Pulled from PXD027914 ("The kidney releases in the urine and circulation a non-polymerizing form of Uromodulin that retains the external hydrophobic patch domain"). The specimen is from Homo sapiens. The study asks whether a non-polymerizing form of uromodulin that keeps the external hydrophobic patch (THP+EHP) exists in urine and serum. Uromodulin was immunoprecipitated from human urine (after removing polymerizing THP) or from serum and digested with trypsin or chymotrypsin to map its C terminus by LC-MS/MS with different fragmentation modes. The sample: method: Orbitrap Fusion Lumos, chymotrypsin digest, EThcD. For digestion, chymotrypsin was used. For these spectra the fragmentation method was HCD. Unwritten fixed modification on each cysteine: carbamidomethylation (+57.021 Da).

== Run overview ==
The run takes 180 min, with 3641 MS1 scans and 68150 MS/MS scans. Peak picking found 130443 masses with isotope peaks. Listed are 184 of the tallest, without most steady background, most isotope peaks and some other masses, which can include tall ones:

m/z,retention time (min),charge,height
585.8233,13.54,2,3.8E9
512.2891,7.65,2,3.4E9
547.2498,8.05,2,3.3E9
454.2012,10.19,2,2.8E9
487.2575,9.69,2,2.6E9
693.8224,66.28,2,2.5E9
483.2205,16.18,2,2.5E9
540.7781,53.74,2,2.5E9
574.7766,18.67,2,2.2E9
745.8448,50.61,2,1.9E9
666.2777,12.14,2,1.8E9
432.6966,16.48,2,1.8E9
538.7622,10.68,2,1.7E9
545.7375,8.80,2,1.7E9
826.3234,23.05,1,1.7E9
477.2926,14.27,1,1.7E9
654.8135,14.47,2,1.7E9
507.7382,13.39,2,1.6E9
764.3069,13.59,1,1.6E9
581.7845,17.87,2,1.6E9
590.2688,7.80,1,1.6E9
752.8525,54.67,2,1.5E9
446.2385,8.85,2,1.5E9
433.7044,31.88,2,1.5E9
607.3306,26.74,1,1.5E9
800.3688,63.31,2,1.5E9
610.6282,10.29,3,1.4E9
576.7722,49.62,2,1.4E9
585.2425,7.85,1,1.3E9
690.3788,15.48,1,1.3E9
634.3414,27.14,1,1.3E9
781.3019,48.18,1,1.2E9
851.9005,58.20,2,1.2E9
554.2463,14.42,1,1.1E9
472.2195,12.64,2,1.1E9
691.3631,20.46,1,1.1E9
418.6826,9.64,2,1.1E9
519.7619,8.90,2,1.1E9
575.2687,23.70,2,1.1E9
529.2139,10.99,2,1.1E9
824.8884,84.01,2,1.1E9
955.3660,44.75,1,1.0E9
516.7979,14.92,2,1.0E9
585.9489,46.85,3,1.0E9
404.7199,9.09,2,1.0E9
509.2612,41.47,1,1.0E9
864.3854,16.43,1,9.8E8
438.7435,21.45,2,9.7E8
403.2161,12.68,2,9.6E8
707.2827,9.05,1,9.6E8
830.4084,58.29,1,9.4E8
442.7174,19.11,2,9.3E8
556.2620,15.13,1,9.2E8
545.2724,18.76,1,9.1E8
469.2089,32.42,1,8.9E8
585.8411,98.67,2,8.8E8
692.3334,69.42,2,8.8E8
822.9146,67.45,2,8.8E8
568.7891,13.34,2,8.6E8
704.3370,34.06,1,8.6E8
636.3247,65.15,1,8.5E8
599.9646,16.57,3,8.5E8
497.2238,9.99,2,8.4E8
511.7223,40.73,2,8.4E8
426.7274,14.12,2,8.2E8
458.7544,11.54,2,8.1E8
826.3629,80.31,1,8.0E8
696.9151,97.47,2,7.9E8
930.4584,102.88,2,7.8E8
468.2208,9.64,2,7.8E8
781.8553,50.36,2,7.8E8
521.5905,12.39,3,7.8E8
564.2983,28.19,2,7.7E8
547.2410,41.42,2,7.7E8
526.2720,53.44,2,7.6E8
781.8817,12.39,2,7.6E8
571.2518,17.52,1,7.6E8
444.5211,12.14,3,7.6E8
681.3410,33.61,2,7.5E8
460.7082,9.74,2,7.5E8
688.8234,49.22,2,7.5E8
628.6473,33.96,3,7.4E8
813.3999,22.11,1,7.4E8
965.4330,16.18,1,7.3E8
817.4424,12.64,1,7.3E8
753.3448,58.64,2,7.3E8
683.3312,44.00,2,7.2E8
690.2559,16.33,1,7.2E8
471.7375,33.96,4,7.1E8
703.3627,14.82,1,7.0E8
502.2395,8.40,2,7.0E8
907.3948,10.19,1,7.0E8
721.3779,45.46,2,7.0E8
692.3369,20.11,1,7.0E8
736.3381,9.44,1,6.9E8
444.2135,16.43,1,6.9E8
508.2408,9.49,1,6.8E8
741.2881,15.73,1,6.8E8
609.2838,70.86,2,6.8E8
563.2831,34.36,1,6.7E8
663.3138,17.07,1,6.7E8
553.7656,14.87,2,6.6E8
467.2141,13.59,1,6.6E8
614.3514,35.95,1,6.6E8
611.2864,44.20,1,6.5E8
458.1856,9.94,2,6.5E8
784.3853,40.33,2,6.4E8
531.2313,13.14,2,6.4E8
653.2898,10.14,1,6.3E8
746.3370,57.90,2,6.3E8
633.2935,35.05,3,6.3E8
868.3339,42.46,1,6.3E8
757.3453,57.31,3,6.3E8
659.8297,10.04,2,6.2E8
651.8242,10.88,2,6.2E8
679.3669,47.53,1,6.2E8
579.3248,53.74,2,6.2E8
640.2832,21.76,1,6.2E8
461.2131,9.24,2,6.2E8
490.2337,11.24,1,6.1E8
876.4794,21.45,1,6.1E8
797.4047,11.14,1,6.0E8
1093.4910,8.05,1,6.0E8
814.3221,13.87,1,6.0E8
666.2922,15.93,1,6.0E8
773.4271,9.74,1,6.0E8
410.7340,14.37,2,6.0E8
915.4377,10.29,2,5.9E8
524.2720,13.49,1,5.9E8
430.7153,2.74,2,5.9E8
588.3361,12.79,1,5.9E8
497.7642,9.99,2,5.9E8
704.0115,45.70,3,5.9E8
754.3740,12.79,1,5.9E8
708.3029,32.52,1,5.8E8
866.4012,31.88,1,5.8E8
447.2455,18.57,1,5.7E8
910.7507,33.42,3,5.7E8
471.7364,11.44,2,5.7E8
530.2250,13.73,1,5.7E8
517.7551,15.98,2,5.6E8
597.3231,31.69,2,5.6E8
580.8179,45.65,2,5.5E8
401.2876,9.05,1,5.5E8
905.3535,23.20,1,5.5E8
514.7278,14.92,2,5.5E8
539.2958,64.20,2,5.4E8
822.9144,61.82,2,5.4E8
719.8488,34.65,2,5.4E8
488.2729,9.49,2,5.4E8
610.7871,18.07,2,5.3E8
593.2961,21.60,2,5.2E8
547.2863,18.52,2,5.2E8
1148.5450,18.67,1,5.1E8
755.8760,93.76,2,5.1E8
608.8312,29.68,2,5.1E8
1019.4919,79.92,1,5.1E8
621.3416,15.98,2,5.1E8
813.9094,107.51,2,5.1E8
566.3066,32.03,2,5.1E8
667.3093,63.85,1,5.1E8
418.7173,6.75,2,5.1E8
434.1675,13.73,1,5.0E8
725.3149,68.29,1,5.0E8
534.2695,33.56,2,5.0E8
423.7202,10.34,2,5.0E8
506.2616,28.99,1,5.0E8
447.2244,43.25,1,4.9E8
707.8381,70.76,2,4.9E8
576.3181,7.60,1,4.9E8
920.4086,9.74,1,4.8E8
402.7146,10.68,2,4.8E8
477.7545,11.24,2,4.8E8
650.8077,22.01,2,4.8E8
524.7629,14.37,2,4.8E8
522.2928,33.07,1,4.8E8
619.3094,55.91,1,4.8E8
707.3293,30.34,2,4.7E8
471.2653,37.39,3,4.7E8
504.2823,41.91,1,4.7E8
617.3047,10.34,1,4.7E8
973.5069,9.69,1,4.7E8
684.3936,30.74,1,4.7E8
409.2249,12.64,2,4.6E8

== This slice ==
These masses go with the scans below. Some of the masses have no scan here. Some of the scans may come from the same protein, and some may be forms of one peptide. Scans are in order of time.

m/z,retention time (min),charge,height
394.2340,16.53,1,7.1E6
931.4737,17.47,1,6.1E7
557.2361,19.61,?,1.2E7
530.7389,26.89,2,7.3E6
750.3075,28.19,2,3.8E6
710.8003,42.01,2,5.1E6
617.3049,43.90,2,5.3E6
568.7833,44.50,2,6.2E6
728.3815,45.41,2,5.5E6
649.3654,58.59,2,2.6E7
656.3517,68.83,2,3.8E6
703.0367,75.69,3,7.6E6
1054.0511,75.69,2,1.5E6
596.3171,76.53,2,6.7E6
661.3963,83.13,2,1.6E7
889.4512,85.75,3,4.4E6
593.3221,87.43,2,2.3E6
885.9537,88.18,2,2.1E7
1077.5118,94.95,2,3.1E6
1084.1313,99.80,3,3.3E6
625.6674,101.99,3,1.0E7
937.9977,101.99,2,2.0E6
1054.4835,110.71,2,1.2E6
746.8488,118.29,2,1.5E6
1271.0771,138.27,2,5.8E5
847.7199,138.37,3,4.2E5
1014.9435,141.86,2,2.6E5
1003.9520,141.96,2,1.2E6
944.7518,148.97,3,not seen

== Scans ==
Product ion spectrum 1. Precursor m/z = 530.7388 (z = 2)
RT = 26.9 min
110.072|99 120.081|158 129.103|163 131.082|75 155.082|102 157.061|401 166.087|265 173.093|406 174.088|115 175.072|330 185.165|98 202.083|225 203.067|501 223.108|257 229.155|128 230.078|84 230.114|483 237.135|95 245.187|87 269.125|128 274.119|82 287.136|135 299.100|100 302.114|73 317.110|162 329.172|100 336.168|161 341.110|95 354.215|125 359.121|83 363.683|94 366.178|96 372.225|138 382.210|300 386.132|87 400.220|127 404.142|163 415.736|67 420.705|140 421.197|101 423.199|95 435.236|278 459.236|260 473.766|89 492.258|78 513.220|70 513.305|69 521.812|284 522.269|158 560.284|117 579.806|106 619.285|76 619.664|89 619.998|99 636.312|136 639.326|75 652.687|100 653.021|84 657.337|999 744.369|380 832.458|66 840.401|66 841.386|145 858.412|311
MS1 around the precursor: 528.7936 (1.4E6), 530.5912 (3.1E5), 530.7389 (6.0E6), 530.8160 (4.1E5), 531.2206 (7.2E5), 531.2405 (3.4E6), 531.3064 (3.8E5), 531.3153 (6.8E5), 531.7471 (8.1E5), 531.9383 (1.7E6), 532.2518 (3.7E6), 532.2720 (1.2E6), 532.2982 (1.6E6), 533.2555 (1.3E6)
Top hit: SDNSPTHVGF
Chance of being right: 99%
Competing matches: n/a
Source protein: Cubilin (CUBN, O60494)
Peak identities: imm H at 110.072, imm F at 120.081, y(1)+ at 166.087, internal-NS-CO at 174.088, a(2)+ at 175.072, internal-NS at 202.083, b(2)+ at 203.067, y(2)+ at 223.108, internal-DN at 230.078, internal-HV at 237.135, b(3)-H2O+ at 299.100, b(3)+ at 317.110, y(6)++ at 329.172, internal-PTH at 336.168, y(7)-H2O++ at 363.683, b(4)-H2O+ at 386.132, b(4)+ at 404.142, y(8)-H2O++ at 420.705, y(8)-NH3++ at 421.197, internal-SPTH at 423.199, internal-PTHV at 435.236, y(4)+ at 459.236, internal-PTHVG at 492.258, y(5)+ at 560.284, y(6)-H2O+ at 639.326, y(6)+ at 657.337, y(7)+ at 744.369, y(8)-H2O+ at 840.401, y(8)-NH3+ at 841.386, y(8)+ at 858.412

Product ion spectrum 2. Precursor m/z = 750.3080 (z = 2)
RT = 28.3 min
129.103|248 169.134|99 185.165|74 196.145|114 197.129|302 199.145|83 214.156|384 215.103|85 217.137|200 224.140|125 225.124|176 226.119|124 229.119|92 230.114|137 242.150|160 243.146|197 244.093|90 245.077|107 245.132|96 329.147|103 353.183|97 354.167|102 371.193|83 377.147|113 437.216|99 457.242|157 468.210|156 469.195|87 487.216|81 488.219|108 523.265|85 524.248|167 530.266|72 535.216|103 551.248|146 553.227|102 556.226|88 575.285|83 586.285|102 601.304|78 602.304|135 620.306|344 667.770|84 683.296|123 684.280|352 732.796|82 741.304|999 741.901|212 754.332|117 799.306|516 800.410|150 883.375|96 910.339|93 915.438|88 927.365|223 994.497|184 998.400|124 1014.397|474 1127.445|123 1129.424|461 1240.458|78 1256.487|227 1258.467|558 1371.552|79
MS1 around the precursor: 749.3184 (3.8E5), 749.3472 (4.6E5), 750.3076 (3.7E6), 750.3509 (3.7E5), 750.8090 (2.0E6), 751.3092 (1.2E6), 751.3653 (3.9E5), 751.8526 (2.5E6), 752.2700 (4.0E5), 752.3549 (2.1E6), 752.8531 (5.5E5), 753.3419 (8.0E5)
Top hit: QLEDSQDCSRDF
Chance of being right: 99%
Competing matches: n/a
Source protein: Cubilin (CUBN, O60494)
Peak identities: a(2)+ at 214.156, b(2)-H2O+ at 224.140, b(2)-NH3+ at 225.124, b(2)+ at 242.150, internal-QD at 244.093, internal-ED at 245.077, b(3)-H2O+ at 353.183, b(3)-NH3+ at 354.167, b(3)+ at 371.193, y(3)+ at 437.216, b(4)-H2O+ at 468.210, b(4)-NH3+ at 469.195, y(4)+ at 524.248, b(5)-NH3+ at 556.226, b(11)++ at 667.770, b(6)-H2O+ at 683.296, y(5)+ at 684.280, parent-H2O++ at 741.304, y(6)+ at 799.306, y(7)-NH3+ at 910.339, y(7)+ at 927.365, y(8)+ at 1014.397, y(9)+ at 1129.424, y(10)-H2O+ at 1240.458, y(10)+ at 1258.467, y(11)+ at 1371.552

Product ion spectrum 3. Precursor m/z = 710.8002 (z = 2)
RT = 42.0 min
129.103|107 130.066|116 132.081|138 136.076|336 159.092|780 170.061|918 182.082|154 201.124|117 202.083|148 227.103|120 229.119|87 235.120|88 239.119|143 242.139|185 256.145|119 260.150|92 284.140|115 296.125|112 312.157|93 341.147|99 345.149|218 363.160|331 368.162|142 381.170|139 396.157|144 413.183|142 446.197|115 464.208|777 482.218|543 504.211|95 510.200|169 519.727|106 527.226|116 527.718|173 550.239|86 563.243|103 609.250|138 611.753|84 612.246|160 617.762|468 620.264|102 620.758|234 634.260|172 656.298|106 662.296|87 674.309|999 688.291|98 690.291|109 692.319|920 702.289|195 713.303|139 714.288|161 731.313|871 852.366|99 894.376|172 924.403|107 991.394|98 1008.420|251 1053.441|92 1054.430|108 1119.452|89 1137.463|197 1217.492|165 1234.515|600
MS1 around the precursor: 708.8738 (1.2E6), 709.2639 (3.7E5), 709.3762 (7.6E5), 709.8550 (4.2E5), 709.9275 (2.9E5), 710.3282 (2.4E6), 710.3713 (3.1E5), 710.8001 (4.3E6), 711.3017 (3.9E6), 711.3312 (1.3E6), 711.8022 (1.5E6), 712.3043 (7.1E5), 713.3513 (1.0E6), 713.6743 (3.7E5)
Top hit: WPENYPHNSNY
Chance of being right: 99%
Competing matches: n/a
Source protein: Cubilin (CUBN, O60494)
Peak identities: imm Y at 136.076, imm W at 159.092, y(1)+ at 182.082, internal-NS at 202.083, internal-PE at 227.103, internal-PH at 235.120, a(2)+ at 256.145, b(2)+ at 284.140, y(2)+ at 296.125, internal-PEN at 341.147, b(3)+ at 413.183, internal-PENY at 504.211, b(4)-NH3+ at 510.200, b(8)++ at 519.727, b(4)+ at 527.226, internal-PHNSN at 550.239, b(9)++ at 563.243, y(10)-NH3++ at 609.250, b(10)-NH3++ at 611.753, y(10)++ at 617.762, b(10)++ at 620.264, y(5)+ at 634.260, a(5)+ at 662.296, b(5)+ at 690.291, parent-NH3++ at 702.289, y(6)-H2O+ at 713.303, y(6)-NH3+ at 714.288, y(6)+ at 731.313, y(7)+ at 894.376, b(7)+ at 924.403, y(8)-NH3+ at 991.394, y(8)+ at 1008.420, y(9)-H2O+ at 1119.452, y(9)+ at 1137.463, y(10)-NH3+ at 1217.492, y(10)+ at 1234.515

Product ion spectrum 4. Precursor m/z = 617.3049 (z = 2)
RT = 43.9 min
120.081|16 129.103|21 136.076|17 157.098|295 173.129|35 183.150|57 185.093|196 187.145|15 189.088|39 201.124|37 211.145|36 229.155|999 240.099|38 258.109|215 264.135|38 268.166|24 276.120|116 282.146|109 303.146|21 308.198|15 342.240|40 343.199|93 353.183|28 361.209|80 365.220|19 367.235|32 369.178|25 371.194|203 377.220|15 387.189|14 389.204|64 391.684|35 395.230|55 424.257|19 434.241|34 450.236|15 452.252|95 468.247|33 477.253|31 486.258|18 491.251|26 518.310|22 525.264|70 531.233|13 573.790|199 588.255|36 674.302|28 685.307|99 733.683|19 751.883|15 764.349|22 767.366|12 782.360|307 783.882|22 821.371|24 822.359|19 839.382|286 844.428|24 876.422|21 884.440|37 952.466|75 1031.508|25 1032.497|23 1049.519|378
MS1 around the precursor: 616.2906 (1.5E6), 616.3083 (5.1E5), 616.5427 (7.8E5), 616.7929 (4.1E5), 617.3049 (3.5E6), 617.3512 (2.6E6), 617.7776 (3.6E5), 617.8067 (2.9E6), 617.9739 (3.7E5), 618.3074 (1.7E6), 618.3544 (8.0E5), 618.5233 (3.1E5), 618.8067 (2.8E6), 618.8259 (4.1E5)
Top hit: SPPLGPPGGNGHF
Chance of being right: 99%
Competing matches: n/a
Source protein: Cubilin (CUBN, O60494)
Peak identities: imm F at 120.081, a(2)+ at 157.098, internal-PL-CO at 183.150, b(2)+ at 185.093, internal-PL at 211.145, b(3)-H2O+ at 264.135, internal-PLG at 268.166, b(3)+ at 282.146, y(2)+ at 303.146, internal-PPL at 308.198, internal-PPLG at 365.220, a(4)+ at 367.235, b(4)-H2O+ at 377.220, y(8)++ at 391.684, b(4)+ at 395.230, a(5)+ at 424.257, b(5)-H2O+ at 434.241, b(5)+ at 452.252, y(11)++ at 525.264, y(5)+ at 531.233, y(12)++ at 573.790, y(6)+ at 588.255, y(7)+ at 685.307, y(8)+ at 782.360, y(9)-NH3+ at 822.359, y(9)+ at 839.382, y(10)+ at 952.466, y(11)-NH3+ at 1032.497, y(11)+ at 1049.519

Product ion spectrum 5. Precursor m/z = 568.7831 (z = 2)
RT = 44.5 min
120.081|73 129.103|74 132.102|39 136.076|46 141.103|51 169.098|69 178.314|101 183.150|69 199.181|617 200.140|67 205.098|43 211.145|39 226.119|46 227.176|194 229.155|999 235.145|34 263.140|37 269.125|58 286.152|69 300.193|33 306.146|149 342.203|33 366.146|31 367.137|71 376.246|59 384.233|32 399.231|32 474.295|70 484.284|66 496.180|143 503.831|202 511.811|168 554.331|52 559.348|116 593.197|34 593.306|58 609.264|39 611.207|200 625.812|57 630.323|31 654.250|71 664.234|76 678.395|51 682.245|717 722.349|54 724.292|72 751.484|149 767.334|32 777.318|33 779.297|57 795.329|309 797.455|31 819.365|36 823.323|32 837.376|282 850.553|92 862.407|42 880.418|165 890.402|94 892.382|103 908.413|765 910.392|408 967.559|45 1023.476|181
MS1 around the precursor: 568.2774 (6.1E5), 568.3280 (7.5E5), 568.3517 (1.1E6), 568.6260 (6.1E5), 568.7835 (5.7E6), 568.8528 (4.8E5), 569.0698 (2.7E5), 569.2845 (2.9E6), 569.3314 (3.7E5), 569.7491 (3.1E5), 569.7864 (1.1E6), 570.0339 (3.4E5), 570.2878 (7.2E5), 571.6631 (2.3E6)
Top hit: ILDGGHEDAPL
Chance of being right: 99%
Competing matches: n/a
Source protein: Cubilin (CUBN, O60494)
Peak identities: y(1)+ at 132.102, internal-AP-CO at 141.103, internal-AP at 169.098, a(2)+ at 199.181, y(2)-H2O+ at 211.145, b(2)+ at 227.176, y(2)+ at 229.155, y(3)+ at 300.193, b(3)+ at 342.203, internal-DGGH at 367.137, b(6)+ at 593.306, b(7)+ at 722.349, b(8)-H2O+ at 819.365, b(8)+ at 837.376, a(9)+ at 880.418, b(9)-H2O+ at 890.402, y(9)-H2O+ at 892.382, b(9)+ at 908.413, y(9)+ at 910.392, y(10)+ at 1023.476

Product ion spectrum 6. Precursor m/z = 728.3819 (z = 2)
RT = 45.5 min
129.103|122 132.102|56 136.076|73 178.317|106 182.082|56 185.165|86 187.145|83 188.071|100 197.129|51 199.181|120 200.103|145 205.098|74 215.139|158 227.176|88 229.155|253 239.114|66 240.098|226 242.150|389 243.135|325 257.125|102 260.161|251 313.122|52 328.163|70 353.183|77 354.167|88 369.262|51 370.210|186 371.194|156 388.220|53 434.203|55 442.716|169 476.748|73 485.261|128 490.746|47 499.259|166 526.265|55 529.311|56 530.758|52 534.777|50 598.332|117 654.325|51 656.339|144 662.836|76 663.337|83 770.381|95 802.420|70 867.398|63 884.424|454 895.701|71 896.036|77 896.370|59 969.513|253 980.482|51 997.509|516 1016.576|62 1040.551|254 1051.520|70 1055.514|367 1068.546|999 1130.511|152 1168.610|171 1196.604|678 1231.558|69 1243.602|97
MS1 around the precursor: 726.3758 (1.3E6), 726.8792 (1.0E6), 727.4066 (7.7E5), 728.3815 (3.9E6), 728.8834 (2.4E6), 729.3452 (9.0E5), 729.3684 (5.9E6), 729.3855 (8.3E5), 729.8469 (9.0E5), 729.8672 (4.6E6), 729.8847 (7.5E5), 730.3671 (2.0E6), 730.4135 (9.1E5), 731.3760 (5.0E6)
Top hit: VIRDGDNNLAQQL
Chance of being right: 99%
Competing matches: n/a
Source protein: Cubilin (CUBN, O60494)
Peak identities: y(1)+ at 132.102, a(2)+ at 185.165, internal-AQ at 200.103, y(2)-H2O+ at 242.150, y(2)-NH3+ at 243.135, internal-QQ at 257.125, y(2)+ at 260.161, internal-AQQ at 328.163, b(3)+ at 369.262, y(3)-H2O+ at 370.210, y(3)-NH3+ at 371.194, y(3)+ at 388.220, b(8)-NH3++ at 434.203, b(8)++ at 442.716, b(9)-NH3++ at 490.746, b(9)++ at 499.259, b(10)-NH3++ at 526.265, b(10)++ at 534.777, b(12)-NH3++ at 654.325, b(6)+ at 656.339, b(12)++ at 662.836, b(12)++ isotope at 663.337, b(7)+ at 770.381, b(8)-NH3+ at 867.398, b(8)+ at 884.424, a(9)+ at 969.513, b(9)-NH3+ at 980.482, b(9)+ at 997.509, a(10)+ at 1040.551, b(10)-NH3+ at 1051.520, b(10)+ at 1068.546, a(11)+ at 1168.610, b(11)+ at 1196.604, y(11)+ at 1243.602

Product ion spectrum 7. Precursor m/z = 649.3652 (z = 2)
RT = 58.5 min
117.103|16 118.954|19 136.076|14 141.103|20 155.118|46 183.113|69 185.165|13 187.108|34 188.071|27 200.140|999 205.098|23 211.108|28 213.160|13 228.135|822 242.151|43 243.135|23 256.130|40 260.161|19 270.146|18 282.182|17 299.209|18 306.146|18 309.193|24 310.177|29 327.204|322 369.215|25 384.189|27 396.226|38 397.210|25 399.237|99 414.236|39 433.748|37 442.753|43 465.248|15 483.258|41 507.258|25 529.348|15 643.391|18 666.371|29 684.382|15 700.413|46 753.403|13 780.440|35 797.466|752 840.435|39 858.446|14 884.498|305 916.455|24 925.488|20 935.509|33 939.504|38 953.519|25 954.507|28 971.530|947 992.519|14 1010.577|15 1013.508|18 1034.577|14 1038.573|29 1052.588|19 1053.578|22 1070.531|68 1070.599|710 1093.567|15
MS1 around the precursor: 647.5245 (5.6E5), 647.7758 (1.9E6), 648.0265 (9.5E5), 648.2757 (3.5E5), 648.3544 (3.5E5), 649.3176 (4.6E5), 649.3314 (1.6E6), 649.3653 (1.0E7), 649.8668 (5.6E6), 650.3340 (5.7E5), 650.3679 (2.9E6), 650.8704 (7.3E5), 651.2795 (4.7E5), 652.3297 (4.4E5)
Top hit: NIVSSPGNRLQL
Chance of being right: 99%
Competing matches: n/a
Source protein: Cubilin (CUBN, O60494)
Peak identities: internal-IV-CO at 185.165, internal-VS at 187.108, a(2)+ at 200.140, b(2)-NH3+ at 211.108, internal-IV at 213.160, b(2)+ at 228.135, y(2)-H2O+ at 242.151, y(2)-NH3+ at 243.135, y(2)+ at 260.161, a(3)+ at 299.209, b(3)-H2O+ at 309.193, b(3)-NH3+ at 310.177, b(3)+ at 327.204, b(4)-H2O+ at 396.226, b(4)-NH3+ at 397.210, y(7)++ at 399.237, b(4)+ at 414.236, y(8)-H2O++ at 433.748, y(8)++ at 442.753, b(5)-H2O+ at 483.258, y(4)+ at 529.348, y(5)+ at 643.391, internal-PGNRLQ at 666.371, y(6)+ at 700.413, y(7)-NH3+ at 780.440, y(7)+ at 797.466, y(8)+ at 884.498, b(9)+ at 925.488, y(9)-H2O+ at 953.519, y(9)-NH3+ at 954.507, y(9)+ at 971.530, a(10)+ at 1010.577, b(10)+ at 1038.573, y(10)-H2O+ at 1052.588, y(10)-NH3+ at 1053.578, y(10)+ at 1070.599

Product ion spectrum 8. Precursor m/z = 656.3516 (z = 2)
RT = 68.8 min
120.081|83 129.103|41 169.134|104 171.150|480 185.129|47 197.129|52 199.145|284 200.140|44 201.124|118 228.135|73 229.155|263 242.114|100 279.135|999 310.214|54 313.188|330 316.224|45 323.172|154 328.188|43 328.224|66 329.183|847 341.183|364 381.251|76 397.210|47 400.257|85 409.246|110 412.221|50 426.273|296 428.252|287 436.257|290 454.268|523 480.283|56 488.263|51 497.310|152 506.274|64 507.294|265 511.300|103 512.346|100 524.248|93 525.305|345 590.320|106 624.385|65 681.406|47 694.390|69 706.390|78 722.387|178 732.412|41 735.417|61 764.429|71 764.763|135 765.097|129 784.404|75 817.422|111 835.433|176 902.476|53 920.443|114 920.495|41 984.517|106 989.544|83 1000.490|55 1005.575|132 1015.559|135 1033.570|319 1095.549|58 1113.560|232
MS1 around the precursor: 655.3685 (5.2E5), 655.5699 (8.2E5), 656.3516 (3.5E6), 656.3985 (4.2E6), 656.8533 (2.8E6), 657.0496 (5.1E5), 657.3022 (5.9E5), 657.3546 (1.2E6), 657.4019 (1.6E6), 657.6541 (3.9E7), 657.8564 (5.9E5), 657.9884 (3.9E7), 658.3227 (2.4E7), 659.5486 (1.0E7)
Top hit: VVESIGHPTLPY
Chance of being right: 99%
Competing matches: n/a
Source protein: Cubilin (CUBN, O60494)
Peak identities: a(2)+ at 171.150, b(2)+ at 199.145, y(2)+ at 279.135, b(3)+ at 328.188, b(4)-H2O+ at 397.210, internal-PTLP at 409.246, y(5)+ at 590.320, a(7)+ at 694.390, b(7)+ at 722.387, y(7)+ at 784.404, b(9)-H2O+ at 902.476, b(9)+ at 920.495, y(9)+ at 984.517, a(10)+ at 1005.575, b(10)-H2O+ at 1015.559, b(10)+ at 1033.570, y(10)-H2O+ at 1095.549, y(10)+ at 1113.560

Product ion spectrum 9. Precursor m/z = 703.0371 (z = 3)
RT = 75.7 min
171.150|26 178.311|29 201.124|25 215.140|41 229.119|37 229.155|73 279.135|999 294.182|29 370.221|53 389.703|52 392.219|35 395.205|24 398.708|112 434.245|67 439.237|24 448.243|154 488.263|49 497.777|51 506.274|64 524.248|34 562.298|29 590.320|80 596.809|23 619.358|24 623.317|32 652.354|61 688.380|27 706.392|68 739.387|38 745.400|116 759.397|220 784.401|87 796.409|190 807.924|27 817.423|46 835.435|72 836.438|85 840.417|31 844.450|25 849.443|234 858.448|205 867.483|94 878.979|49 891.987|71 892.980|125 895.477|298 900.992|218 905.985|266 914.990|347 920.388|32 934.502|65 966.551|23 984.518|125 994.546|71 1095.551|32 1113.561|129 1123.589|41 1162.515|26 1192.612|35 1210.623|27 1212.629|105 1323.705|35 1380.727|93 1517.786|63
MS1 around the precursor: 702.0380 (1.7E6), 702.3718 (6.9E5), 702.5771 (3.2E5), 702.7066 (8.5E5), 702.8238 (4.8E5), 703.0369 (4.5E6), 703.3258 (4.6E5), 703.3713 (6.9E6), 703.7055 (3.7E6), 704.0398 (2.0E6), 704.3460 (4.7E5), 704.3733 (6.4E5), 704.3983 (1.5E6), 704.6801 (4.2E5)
Relative to scan 8, the neutral mass is about 795.40 Da heavier. Recurring here: scan 8's y(2)+, y(5)+, y(7)+, y(9)+ and y(10)+. Shifted by that mass: scan 8's b(2)+ to 994.546 (b(11)+ here), b(3)+ to 1123.589 (b(12)+ here), b(7)+ to 1517.786 (b(16)+ here).
Top hit: GGRVPGQSGVVESIGHPTLPY
Chance of being right: 99%
Competing matches: n/a
Source protein: Cubilin (CUBN, O60494)
Peak identities: internal-SI at 201.124, internal-TL at 215.140, internal-VE at 229.119, y(2)+ at 279.135, b(4)+ at 370.221, b(9)-H2O++ at 389.703, y(3)+ at 392.219, internal-SIGH at 395.205, b(9)++ at 398.708, b(10)-H2O++ at 439.237, b(10)++ at 448.243, b(11)++ at 497.777, b(12)++ at 562.298, y(5)+ at 590.320, b(13)-H2O++ at 596.809, b(7)+ at 652.354, b(8)+ at 739.387, b(16)++ at 759.397, y(7)+ at 784.401, b(9)+ at 796.409, b(17)++ at 807.924, b(18)-H2O++ at 849.443, b(18)++ at 858.448, a(10)+ at 867.483, b(10)+ at 895.477, b(19)-H2O++ at 905.985, b(19)++ at 914.990, a(11)+ at 966.551, y(9)+ at 984.518, b(11)+ at 994.546, y(10)-H2O+ at 1095.551, y(10)+ at 1113.561, b(12)+ at 1123.589, b(13)-H2O+ at 1192.612, b(13)+ at 1210.623, y(11)+ at 1212.629, b(14)+ at 1323.705, b(15)+ at 1380.727, b(16)+ at 1517.786

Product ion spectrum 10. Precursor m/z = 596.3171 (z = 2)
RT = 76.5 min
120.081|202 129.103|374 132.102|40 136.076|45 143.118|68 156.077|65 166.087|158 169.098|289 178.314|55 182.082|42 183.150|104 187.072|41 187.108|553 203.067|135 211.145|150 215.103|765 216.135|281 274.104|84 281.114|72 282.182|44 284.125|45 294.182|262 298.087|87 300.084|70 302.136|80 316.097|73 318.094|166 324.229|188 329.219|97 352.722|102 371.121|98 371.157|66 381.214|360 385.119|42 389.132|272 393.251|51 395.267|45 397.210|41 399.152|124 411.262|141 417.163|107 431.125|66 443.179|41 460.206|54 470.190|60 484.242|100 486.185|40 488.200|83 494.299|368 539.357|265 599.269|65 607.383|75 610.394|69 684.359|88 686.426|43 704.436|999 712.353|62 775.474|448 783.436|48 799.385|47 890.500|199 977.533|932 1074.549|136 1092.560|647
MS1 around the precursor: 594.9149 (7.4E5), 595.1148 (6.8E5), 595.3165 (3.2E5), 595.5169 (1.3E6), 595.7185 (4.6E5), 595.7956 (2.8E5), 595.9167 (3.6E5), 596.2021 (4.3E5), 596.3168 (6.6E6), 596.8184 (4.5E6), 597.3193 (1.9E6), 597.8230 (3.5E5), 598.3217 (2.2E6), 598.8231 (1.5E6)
Top hit: VDSDAPILSKF
Chance of being right: 99%
Competing matches: n/a
Source protein: Cubilin (CUBN, O60494)
Peak identities: imm F at 120.081, y(1)+ at 166.087, internal-AP at 169.098, internal-PI-CO at 183.150, internal-DA at 187.072, a(2)+ at 187.108, internal-DS at 203.067, internal-PI at 211.145, b(2)+ at 215.103, internal-SK at 216.135, internal-SDA at 274.104, internal-API at 282.182, b(3)-H2O+ at 284.125, y(2)+ at 294.182, internal-DSD-H2O at 300.084, b(3)+ at 302.136, internal-DSD at 318.094, internal-PIL at 324.229, internal-LSK at 329.219, y(6)++ at 352.722, internal-SDAP at 371.157, y(3)+ at 381.214, internal-DSDA at 389.132, internal-APIL at 395.267, internal-DAPI at 397.210, b(4)-H2O+ at 399.152, internal-PILS at 411.262, b(4)+ at 417.163, a(5)+ at 460.206, b(5)-H2O+ at 470.190, b(5)+ at 488.200, y(4)+ at 494.299, internal-PILSK at 539.357, y(5)+ at 607.383, y(6)-H2O+ at 686.426, y(6)+ at 704.436, y(7)+ at 775.474, y(8)+ at 890.500, y(9)+ at 977.533, y(10)-H2O+ at 1074.549, y(10)+ at 1092.560

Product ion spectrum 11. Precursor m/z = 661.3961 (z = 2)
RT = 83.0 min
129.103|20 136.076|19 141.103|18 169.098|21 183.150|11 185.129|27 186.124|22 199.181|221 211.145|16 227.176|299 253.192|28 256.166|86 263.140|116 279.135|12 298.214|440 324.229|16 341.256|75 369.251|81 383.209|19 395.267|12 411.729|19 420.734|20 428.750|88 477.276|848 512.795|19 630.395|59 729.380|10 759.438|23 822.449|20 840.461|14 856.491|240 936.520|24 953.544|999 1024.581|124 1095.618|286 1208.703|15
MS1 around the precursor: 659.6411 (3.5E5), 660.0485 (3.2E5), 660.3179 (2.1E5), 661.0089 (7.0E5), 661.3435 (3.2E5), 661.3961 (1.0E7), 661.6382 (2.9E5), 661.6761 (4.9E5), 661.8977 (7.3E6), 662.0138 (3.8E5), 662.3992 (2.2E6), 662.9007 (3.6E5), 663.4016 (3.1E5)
Top hit: ILAAPPETRIQL
Chance of being right: 99%
Competing matches: n/a
Source protein: Cubilin (CUBN, O60494)
Peak identities: internal-AP-CO at 141.103, internal-AP at 169.098, internal-LA at 185.129, a(2)+ at 199.181, b(2)+ at 227.176, internal-LAA at 256.166, b(3)+ at 298.214, a(4)+ at 341.256, b(4)+ at 369.251, y(7)++ at 428.750, y(8)++ at 477.276, y(9)++ at 512.795, y(5)+ at 630.395, y(6)+ at 759.438, y(7)+ at 856.491, y(8)-NH3+ at 936.520, y(8)+ at 953.544, y(9)+ at 1024.581, y(10)+ at 1095.618, y(11)+ at 1208.703

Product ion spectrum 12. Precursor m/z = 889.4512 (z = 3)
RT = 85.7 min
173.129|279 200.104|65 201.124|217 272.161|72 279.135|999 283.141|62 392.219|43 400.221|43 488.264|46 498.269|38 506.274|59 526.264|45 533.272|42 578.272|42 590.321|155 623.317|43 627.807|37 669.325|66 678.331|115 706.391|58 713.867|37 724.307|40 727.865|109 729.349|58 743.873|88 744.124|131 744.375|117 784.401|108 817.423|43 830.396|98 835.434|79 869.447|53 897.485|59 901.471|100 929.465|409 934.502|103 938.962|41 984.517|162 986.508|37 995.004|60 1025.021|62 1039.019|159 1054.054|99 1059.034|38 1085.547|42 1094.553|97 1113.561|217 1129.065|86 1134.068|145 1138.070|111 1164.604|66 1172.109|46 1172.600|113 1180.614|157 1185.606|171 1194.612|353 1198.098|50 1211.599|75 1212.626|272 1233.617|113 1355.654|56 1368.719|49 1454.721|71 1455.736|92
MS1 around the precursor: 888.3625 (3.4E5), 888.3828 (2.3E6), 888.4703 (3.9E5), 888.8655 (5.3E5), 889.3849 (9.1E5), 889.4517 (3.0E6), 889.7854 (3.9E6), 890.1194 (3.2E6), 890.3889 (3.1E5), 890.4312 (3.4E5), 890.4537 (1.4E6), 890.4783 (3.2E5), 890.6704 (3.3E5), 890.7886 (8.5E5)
Relative to scan 9, this peptide measures about 559.24 Da heavier. Recurring here: scan 9's y(2)+, y(3)+, y(5)+, y(7)+, y(9)+, y(10)+ and y(11)+. Shifted by that mass, divided by the ion's charge: scan 9's b(4)+ to 929.465 (b(9)+ here), b(7)+ to 1211.599 (b(12)+ here), b(9)+ to 1355.654 (b(14)+ here), b(9)++ to 678.331 (b(14)++ here), b(10)+ to 1454.721 (b(15)+ here).
Top hit: SIAQCGGRVPGQSGVVESIGHPTLPY
Chance of being right: 99%
Competing matches: n/a
Source protein: Cubilin (CUBN, O60494)
Peak identities: a(2)+ at 173.129, internal-AQ at 200.104, b(2)+ at 201.124, b(3)+ at 272.161, y(2)+ at 279.135, internal-PGQ at 283.141, y(3)+ at 392.219, b(4)+ at 400.221, internal-PGQSGV at 526.264, b(11)-H2O++ at 533.272, y(5)+ at 590.321, b(14)-H2O++ at 669.325, b(14)++ at 678.331, b(15)++ at 727.865, y(7)+ at 784.401, b(8)+ at 830.396, y(17)++ at 869.447, y(8)+ at 897.485, a(9)+ at 901.471, b(9)+ at 929.465, y(9)+ at 984.517, b(21)++ at 1039.019, y(21)++ at 1054.054, y(10)+ at 1113.561, b(23)-H2O++ at 1129.065, y(22)++ at 1134.068, b(23)++ at 1138.070, b(24)-H2O++ at 1185.606, b(24)++ at 1194.612, y(23)++ at 1198.098, b(12)+ at 1211.599, y(11)+ at 1212.626, y(24)++ at 1233.617, b(14)+ at 1355.654, y(13)+ at 1368.719, b(15)+ at 1454.721, b(15)+ isotope at 1455.736

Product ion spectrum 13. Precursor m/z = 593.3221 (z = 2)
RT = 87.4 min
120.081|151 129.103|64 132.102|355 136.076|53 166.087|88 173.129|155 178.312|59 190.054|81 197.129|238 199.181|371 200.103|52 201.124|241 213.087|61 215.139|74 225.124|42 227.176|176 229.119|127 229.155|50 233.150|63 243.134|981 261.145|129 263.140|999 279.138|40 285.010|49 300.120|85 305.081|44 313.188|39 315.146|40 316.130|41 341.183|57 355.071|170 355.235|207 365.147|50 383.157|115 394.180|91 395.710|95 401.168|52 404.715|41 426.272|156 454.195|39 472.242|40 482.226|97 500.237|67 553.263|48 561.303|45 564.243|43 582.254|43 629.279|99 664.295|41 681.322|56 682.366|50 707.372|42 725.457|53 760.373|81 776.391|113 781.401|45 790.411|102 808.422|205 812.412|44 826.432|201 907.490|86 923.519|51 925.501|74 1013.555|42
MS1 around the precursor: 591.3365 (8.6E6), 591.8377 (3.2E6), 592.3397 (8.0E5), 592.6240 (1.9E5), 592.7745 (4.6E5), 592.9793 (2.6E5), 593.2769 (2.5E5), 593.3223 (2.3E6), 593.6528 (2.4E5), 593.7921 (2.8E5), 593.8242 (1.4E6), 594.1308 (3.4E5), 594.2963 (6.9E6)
Top hit: LIQAPDSTVEL
Chance of being right: 98%
Competing matches: n/a
Source protein: Cubilin (CUBN, O60494)
Peak identities: y(1)+ at 132.102, a(2)+ at 199.181, b(2)+ at 227.176, y(2)-H2O+ at 243.134, y(2)+ at 261.145, internal-PDS at 300.120, internal-IQA at 313.188, b(3)+ at 355.235, internal-PDST at 401.168, b(4)+ at 426.272, internal-PDSTV at 500.237, internal-PDSTVE at 629.279, b(7)-H2O+ at 707.372, y(7)+ at 760.373, b(8)-H2O+ at 808.422, b(8)+ at 826.432, b(9)-H2O+ at 907.490, b(9)+ at 925.501

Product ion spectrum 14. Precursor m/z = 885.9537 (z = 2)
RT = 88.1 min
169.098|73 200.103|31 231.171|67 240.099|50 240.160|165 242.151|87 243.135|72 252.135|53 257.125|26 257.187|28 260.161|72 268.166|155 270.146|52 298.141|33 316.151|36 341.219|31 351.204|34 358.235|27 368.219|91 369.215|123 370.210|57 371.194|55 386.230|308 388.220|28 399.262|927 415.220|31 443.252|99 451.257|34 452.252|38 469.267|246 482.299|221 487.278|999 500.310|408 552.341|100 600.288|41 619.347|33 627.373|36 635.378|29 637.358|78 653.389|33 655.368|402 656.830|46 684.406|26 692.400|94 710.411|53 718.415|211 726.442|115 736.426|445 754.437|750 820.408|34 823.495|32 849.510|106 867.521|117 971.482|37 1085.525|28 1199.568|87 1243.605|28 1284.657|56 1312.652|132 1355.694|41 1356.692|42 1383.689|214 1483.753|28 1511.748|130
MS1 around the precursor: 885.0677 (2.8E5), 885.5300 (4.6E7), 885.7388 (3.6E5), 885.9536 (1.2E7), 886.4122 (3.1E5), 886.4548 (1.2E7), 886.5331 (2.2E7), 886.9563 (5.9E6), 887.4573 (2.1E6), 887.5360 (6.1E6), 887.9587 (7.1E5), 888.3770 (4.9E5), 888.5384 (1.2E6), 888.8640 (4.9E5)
Against scan 6, this peptide measures about 315.14 Da heavier. The peaks in common include that scan's y(2)+, y(3)+ and y(11)+. Moved by the same mass, divided by the ion's charge: scan 6's b(3)+ to 684.406 (b(6)+ here), b(6)+ to 971.482 (b(9)+ here), b(7)+ to 1085.525 (b(10)+ here), b(8)+ to 1199.568 (b(11)+ here), b(8)++ to 600.288 (b(11)++ here).
Top hit: DSLVIRDGDNNLAQQL
Chance of being right: 90%
Competing matches: n/a
Source protein: Cubilin (CUBN, O60494)
Peak identities: y(2)-H2O+ at 242.151, y(2)-NH3+ at 243.135, y(2)+ at 260.161, b(3)-H2O+ at 298.141, b(3)+ at 316.151, y(3)-H2O+ at 370.210, y(3)-NH3+ at 371.194, y(3)+ at 388.220, b(4)+ at 415.220, b(11)++ at 600.288, b(12)++ at 656.830, b(6)+ at 684.406, b(15)++ at 820.408, b(9)+ at 971.482, b(10)+ at 1085.525, b(11)+ at 1199.568, y(11)+ at 1243.605, a(12)+ at 1284.657, b(12)+ at 1312.652, a(13)+ at 1355.694, y(12)+ at 1356.692, b(13)+ at 1383.689, a(14)+ at 1483.753, b(14)+ at 1511.748

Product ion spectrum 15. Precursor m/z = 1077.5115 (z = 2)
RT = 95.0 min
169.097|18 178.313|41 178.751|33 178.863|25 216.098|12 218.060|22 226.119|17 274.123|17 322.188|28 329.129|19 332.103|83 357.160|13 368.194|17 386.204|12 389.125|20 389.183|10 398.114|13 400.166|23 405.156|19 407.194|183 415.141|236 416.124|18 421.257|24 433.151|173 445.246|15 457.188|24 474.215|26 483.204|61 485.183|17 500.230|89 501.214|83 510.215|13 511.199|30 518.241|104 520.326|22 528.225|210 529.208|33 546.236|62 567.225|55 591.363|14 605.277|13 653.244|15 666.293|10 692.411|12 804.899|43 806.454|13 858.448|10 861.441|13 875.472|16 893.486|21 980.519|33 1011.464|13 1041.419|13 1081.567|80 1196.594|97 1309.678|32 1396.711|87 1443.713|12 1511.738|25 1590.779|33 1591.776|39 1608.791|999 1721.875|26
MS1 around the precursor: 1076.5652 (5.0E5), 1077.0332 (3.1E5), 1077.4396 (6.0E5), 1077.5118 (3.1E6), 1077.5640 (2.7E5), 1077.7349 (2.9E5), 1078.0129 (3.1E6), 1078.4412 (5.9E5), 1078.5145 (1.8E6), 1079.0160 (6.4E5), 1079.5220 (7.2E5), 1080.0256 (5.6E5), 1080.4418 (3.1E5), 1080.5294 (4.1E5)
Top hit: CGNTIPDSIDTSSNTAVVRF
Chance of being right: 99%
Competing matches: n/a
Source protein: Cubilin (CUBN, O60494)
Peak identities: internal-NT at 216.098, b(2)+ at 218.060, y(2)+ at 322.188, b(3)+ at 332.103, internal-GNTI at 386.204, a(4)+ at 405.156, b(4)-H2O+ at 415.141, b(4)-NH3+ at 416.124, y(3)+ at 421.257, b(4)+ at 433.151, a(5)+ at 518.241, y(4)+ at 520.326, b(5)-H2O+ at 528.225, b(5)-NH3+ at 529.208, b(5)+ at 546.236, y(5)+ at 591.363, y(6)+ at 692.411, y(15)++ at 804.899, y(7)+ at 806.454, y(16)++ at 861.441, y(8)-H2O+ at 875.472, y(8)+ at 893.486, y(9)+ at 980.519, y(10)+ at 1081.567, y(11)+ at 1196.594, y(12)+ at 1309.678, y(13)+ at 1396.711, y(14)+ at 1511.738, y(15)-H2O+ at 1590.779, y(15)-NH3+ at 1591.776, y(15)+ at 1608.791, y(16)+ at 1721.875

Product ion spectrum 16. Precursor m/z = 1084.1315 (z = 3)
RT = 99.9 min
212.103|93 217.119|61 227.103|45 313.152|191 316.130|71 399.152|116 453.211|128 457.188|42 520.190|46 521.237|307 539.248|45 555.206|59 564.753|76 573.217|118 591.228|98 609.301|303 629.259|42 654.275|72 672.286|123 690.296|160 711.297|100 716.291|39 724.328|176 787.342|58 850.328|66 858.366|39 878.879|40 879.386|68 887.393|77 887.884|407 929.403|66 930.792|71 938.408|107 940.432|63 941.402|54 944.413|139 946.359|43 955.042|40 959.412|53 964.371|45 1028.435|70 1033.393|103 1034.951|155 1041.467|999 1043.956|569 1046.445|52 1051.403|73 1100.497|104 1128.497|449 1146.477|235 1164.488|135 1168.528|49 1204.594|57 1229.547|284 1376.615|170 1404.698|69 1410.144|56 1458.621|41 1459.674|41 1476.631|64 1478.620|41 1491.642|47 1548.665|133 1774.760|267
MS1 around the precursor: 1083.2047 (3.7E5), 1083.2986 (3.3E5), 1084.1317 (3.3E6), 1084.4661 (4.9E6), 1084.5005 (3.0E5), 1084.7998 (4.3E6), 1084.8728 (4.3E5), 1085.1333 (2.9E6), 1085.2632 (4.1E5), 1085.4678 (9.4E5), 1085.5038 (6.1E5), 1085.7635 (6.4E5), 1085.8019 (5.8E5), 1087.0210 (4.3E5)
Top hit: TSSEDAVCGGSLPNTPEGNFTSPGYDGVRN(+0.98)Y at M+1
Chance of being right: 90%
Competing matches: n/a
Source protein: Cubilin (CUBN, O60494)
Peak identities: internal-PN at 212.103, internal-PE at 227.103, internal-PNT at 313.152, y(3)+ at 453.211, b(5)+ at 520.190, y(9)++ at 521.237, internal-PNTPE at 539.248, y(10)++ at 564.753, b(6)-H2O+ at 573.217, b(6)+ at 591.228, y(5)+ at 609.301, b(7)-H2O+ at 672.286, b(7)+ at 690.296, y(6)+ at 724.328, b(8)+ at 850.328, y(16)-NH3++ at 878.879, y(16)-NH3++ isotope at 879.386, y(7)+ at 887.393, y(17)-NH3++ at 929.403, y(8)+ at 944.413, b(10)-H2O+ at 946.359, b(10)+ at 964.371, b(11)-H2O+ at 1033.393, y(19)-NH3++ at 1034.951, y(9)+ at 1041.467, b(11)+ at 1051.403, y(10)+ at 1128.497, b(12)-H2O+ at 1146.477, b(12)+ at 1164.488, y(11)+ at 1229.547, y(12)+ at 1376.615, b(15)-H2O+ at 1458.621, b(15)+ at 1476.631

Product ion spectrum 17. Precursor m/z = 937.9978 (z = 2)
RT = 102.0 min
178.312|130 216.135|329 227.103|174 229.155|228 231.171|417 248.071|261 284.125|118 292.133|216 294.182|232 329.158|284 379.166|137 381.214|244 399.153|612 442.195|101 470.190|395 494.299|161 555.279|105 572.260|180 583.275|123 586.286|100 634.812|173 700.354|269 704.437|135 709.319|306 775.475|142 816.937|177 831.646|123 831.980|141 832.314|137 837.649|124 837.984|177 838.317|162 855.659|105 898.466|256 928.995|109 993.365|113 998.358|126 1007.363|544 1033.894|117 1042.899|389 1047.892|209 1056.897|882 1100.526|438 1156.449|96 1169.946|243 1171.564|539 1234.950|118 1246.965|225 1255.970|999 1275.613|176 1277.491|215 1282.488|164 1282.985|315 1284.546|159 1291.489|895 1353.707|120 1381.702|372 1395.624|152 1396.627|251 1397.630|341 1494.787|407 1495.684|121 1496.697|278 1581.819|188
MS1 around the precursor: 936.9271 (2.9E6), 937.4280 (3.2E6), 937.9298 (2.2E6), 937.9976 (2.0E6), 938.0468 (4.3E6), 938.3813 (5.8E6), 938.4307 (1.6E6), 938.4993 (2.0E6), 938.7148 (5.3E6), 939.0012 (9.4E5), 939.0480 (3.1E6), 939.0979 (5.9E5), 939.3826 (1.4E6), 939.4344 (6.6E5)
Compared with scan 10, the neutral mass is about 683.36 Da heavier. Shared peaks include that scan's y(2)+, y(3)+, y(4)+, y(6)+ and y(7)+. Moved by the same mass: scan 10's b(2)+ to 898.466 (b(8)+ here), b(4)+ to 1100.526 (b(10)+ here), b(5)+ to 1171.564 (b(11)+ here).
Top hit: LELRDGVDSDAPILSKF
Chance of being right: 99%
Competing matches: n/a
Source protein: Cubilin (CUBN, O60494)
Peak identities: internal-DAP at 284.125, y(2)+ at 294.182, internal-RDG at 329.158, y(3)+ at 381.214, y(4)+ at 494.299, b(11)++ at 586.286, b(12)++ at 634.812, y(6)+ at 704.437, y(7)+ at 775.475, y(15)++ at 816.937, b(8)+ at 898.466, parent-H2O++ at 928.995, b(10)+ at 1100.526, b(11)+ at 1171.564, a(13)+ at 1353.707, b(13)+ at 1381.702, b(14)+ at 1494.787, b(15)+ at 1581.819

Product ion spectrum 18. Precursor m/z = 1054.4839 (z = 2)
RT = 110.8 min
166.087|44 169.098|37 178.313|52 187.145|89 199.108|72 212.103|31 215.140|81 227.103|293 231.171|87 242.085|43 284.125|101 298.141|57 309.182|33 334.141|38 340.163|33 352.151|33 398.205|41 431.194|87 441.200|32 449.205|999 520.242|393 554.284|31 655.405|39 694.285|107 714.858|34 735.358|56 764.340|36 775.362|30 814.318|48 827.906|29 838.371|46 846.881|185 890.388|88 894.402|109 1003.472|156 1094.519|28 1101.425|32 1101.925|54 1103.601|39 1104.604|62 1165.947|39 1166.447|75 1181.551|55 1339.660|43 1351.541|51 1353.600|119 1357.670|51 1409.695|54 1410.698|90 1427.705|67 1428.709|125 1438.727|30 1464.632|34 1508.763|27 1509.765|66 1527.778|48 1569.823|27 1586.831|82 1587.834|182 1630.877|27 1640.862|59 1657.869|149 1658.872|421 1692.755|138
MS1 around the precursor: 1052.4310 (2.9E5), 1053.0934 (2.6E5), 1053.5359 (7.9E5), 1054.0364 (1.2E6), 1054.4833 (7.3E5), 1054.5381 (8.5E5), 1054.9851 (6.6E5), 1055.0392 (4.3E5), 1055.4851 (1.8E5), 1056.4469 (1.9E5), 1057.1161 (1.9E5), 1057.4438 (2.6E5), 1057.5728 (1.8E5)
Top hit: TLSNPNQGN(+0.98)SSISIHFEDF
Chance of being right: 85%
Competing matches: another sequence or form 15%
Source protein: Cubilin (CUBN, O60494)
Peak identities: y(1)+ at 166.087, a(2)+ at 187.145, b(2)+ at 215.140, b(4)-H2O+ at 398.205, y(5)+ at 694.285, y(15)-NH3++ at 838.371, y(15)++ at 846.881, y(7)+ at 894.402, y(9)+ at 1094.519, y(10)+ at 1181.551, y(12)+ at 1353.600, y(13)-NH3+ at 1464.632, y(15)+ at 1692.755

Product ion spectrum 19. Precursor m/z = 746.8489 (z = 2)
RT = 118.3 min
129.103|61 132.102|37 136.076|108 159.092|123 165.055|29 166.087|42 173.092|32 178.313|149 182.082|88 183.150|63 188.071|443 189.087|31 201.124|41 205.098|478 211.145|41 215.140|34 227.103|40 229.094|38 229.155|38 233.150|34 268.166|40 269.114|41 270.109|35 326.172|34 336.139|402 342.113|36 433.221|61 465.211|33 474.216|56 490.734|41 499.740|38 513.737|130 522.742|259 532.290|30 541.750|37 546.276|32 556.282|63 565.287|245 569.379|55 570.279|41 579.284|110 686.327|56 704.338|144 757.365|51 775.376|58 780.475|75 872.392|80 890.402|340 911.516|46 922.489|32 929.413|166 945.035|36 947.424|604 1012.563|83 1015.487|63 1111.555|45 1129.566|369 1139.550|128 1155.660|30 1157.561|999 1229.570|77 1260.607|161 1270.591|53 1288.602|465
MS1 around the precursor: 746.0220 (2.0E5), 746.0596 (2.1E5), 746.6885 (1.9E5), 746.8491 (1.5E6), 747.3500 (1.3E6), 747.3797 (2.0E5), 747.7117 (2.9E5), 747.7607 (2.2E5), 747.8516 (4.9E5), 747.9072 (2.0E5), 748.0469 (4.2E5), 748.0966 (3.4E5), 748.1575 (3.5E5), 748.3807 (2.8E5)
Top hit: EFRVGDADGPLMW
Chance of being right: 99%
Competing matches: n/a
Source protein: Cubilin (CUBN, O60494)
Peak identities: imm W at 159.092, internal-PL-CO at 183.150, y(1)+ at 205.098, internal-PL at 211.145, internal-GPL at 268.166, internal-DGP at 270.109, y(2)+ at 336.139, b(3)+ at 433.221, b(9)-H2O++ at 465.211, b(9)++ at 474.216, b(10)-H2O++ at 513.737, b(10)++ at 522.742, b(4)+ at 532.290, y(4)+ at 546.276, b(11)-H2O++ at 570.279, b(11)++ at 579.284, b(6)-H2O+ at 686.327, b(6)+ at 704.338, b(7)-H2O+ at 757.365, b(7)+ at 775.376, b(8)-H2O+ at 872.392, b(8)+ at 890.402, b(9)-H2O+ at 929.413, b(9)+ at 947.424, a(11)+ at 1129.566, b(11)-H2O+ at 1139.550, b(11)+ at 1157.561, a(12)+ at 1260.607, b(12)-H2O+ at 1270.591, b(12)+ at 1288.602

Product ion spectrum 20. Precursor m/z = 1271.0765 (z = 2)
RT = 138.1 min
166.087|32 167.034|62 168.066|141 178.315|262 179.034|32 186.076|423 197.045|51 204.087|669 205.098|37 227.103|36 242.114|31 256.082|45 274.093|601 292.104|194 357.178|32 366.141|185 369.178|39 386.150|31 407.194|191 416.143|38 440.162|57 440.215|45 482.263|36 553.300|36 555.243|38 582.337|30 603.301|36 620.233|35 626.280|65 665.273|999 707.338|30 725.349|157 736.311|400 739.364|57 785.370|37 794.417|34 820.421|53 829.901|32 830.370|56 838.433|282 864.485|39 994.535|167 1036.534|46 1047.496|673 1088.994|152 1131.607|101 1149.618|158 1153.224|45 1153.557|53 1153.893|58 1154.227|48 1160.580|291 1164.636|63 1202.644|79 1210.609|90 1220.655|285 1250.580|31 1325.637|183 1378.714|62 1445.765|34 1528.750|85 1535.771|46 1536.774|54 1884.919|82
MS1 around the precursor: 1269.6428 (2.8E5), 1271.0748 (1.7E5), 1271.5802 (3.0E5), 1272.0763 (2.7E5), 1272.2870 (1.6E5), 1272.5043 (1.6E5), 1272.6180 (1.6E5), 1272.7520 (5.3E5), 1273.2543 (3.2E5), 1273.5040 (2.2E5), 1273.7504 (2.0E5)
Top hit: AVDAPDGVLPT(+656.23)IAPGACGGF
Chance of being right: 90%
Competing matches: n/a
Source protein: Cubilin (CUBN, O60494)
Peak identities: y(1)+ at 166.087, HexNAc-2H2O oxonium at 168.066, HexNAc-H2O oxonium at 186.076, HexNAc oxonium at 204.087, y(2)-H2O+ at 205.098, NeuAc-H2O oxonium at 274.093, NeuAc oxonium at 292.104, b(4)+ at 357.178, HexHexNAc oxonium at 366.141, internal-PDGV at 369.178, internal-PGAC at 386.150, y(4)+ at 440.162, internal-PDGVL at 482.263, b(7)+ at 626.280, y(7)+ at 665.273, b(8)-H2O+ at 707.338, b(8)+ at 725.349, y(8)+ at 736.311, b(9)-H2O+ at 820.421, b(9)+ at 838.433, b(11)+ at 1036.534, y(11)+ at 1047.496, b(12)-H2O+ at 1131.607, b(12)+ at 1149.618, y(12)+ at 1160.580, b(13)-H2O+ at 1202.644, b(13)+ at 1220.655, b(16)+ at 1445.765, y(16)+ at 1528.750, Y0+ at 1884.919

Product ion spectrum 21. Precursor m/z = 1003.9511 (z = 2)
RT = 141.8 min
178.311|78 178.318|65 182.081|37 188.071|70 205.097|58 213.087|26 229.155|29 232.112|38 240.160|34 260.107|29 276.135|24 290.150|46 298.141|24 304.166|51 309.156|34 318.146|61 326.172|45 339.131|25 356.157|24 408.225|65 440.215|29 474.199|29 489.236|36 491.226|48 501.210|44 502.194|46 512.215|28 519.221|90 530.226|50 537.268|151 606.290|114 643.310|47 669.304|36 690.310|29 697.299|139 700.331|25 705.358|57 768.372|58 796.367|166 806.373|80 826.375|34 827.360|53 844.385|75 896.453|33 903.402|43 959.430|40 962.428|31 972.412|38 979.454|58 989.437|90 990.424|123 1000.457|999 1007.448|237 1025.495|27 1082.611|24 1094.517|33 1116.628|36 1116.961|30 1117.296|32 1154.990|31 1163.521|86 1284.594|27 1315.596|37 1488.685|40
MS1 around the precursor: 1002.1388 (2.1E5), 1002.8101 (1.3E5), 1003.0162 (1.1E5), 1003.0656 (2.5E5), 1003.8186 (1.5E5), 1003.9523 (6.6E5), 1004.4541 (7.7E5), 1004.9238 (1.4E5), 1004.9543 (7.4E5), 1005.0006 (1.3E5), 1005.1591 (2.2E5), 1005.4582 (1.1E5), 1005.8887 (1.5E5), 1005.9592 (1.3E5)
Top hit: NSPGYPDIYPPNVECVW
Chance of being right: 99%
Competing matches: n/a
Source protein: Cubilin (CUBN, O60494)
Peak identities: y(1)+ at 205.097, internal-PD at 213.087, internal-CV-CO at 232.112, internal-CV at 260.107, y(2)+ at 304.166, internal-PPN at 309.156, internal-PGY at 318.146, internal-PDI at 326.172, b(4)-NH3+ at 339.131, b(4)+ at 356.157, internal-PPNV at 408.225, internal-PNVE at 440.215, internal-YPDI at 489.236, a(5)+ at 491.226, b(5)-H2O+ at 501.210, b(5)-NH3+ at 502.194, b(5)+ at 519.221, internal-PGYPD at 530.226, internal-PPNVE at 537.268, internal-PGYPDI at 643.310, internal-PPNVEC at 697.299, b(8)-H2O+ at 826.375, b(8)-NH3+ at 827.360, b(8)+ at 844.385, y(7)+ at 903.402, a(9)+ at 979.454, b(9)-H2O+ at 989.437, b(9)-NH3+ at 990.424, y(8)+ at 1000.457, b(9)+ at 1007.448, y(9)+ at 1163.521, b(12)+ at 1315.596, y(12)+ at 1488.685

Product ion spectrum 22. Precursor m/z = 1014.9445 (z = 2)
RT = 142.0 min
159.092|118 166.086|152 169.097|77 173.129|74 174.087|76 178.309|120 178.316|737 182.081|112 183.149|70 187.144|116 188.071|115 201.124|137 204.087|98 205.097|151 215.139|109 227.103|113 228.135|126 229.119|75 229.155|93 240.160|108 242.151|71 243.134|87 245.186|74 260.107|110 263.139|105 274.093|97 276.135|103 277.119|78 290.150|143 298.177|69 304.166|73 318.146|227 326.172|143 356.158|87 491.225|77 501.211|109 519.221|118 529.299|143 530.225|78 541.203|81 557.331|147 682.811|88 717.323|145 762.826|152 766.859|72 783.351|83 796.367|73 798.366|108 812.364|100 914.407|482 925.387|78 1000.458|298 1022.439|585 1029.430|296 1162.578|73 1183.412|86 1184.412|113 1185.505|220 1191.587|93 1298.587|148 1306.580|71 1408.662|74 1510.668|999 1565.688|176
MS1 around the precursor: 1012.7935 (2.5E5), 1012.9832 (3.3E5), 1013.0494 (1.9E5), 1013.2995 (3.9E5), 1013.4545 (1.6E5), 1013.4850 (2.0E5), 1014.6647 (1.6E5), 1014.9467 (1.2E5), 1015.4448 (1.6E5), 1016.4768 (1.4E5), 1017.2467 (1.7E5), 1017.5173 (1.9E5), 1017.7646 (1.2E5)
Top hit: unknown

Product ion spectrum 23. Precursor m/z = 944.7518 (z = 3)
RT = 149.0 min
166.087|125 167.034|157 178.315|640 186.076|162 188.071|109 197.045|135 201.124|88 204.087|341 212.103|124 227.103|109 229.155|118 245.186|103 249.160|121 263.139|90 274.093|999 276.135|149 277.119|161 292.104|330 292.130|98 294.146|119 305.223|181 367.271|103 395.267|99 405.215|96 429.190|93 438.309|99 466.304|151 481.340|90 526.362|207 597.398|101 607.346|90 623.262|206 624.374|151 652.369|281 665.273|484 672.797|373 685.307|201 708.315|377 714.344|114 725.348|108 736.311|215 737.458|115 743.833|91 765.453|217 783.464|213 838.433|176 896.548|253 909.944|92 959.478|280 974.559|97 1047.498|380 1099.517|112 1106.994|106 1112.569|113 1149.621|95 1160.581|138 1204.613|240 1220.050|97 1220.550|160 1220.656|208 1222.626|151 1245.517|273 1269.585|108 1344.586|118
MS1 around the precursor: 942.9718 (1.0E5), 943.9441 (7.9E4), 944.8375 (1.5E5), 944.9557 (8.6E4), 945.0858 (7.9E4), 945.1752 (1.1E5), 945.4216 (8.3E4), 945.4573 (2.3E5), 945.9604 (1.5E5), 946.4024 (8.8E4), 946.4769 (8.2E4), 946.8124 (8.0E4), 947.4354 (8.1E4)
Top hit: not identified

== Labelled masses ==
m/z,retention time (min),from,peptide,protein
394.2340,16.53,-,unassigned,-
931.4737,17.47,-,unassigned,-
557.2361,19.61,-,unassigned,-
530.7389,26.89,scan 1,SDNSPTHVGF,CUBN
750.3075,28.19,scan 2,QLEDSQDCSRDF,CUBN
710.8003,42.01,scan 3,WPENYPHNSNY,CUBN
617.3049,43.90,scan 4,SPPLGPPGGNGHF,CUBN
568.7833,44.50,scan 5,ILDGGHEDAPL,CUBN
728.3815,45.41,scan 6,VIRDGDNNLAQQL,CUBN
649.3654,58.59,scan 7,NIVSSPGNRLQL,CUBN
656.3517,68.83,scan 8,VVESIGHPTLPY,CUBN
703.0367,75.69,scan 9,GGRVPGQSGVVESIGHPTLPY,CUBN
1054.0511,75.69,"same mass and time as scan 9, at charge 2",GGRVPGQSGVVESIGHPTLPY,CUBN
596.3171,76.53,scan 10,VDSDAPILSKF,CUBN
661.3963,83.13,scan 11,ILAAPPETRIQL,CUBN
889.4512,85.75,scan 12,SIAQCGGRVPGQSGVVESIGHPTLPY,CUBN
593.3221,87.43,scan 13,LIQAPDSTVEL,CUBN
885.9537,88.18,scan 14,DSLVIRDGDNNLAQQL,CUBN
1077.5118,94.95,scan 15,CGNTIPDSIDTSSNTAVVRF,CUBN
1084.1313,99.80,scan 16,TSSEDAVCGGSLPNTPEGNFTSPGYDGVRN(+0.98)Y at M+1,CUBN
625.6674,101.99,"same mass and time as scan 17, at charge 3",LELRDGVDSDAPILSKF,CUBN
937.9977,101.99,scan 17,LELRDGVDSDAPILSKF,CUBN
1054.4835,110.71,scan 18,TLSNPNQGN(+0.98)SSISIHFEDF,CUBN
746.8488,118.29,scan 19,EFRVGDADGPLMW,CUBN
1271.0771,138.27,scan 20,AVDAPDGVLPT(+656.23)IAPGACGGF,CUBN
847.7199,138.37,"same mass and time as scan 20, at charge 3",AVDAPDGVLPT(+656.23)IAPGACGGF,CUBN
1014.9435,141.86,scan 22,unassigned,-
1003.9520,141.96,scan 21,NSPGYPDIYPPNVECVW,CUBN
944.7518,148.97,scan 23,unassigned,-

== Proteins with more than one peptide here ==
- Scans 1, 2, 3, 4, 5, 6, 7, 8, 9, 10, 11, 12, 13, 14, 15, 16, 17, 18, 19, 20 and 21: 21 peptides of Cubilin (CUBN, O60494). These scans cover residues 1682-1692, 1750-1778, 1784-1795, 1868-1878, 1962-1981, 2009-2019, 2035-2050, 2163-2175, 2250-2261, 2280-2296, 2318-2327, 2332-2357, 2411-2430, 2563-2593, 2602-2620 and 2634-2646 of its 3623 residues.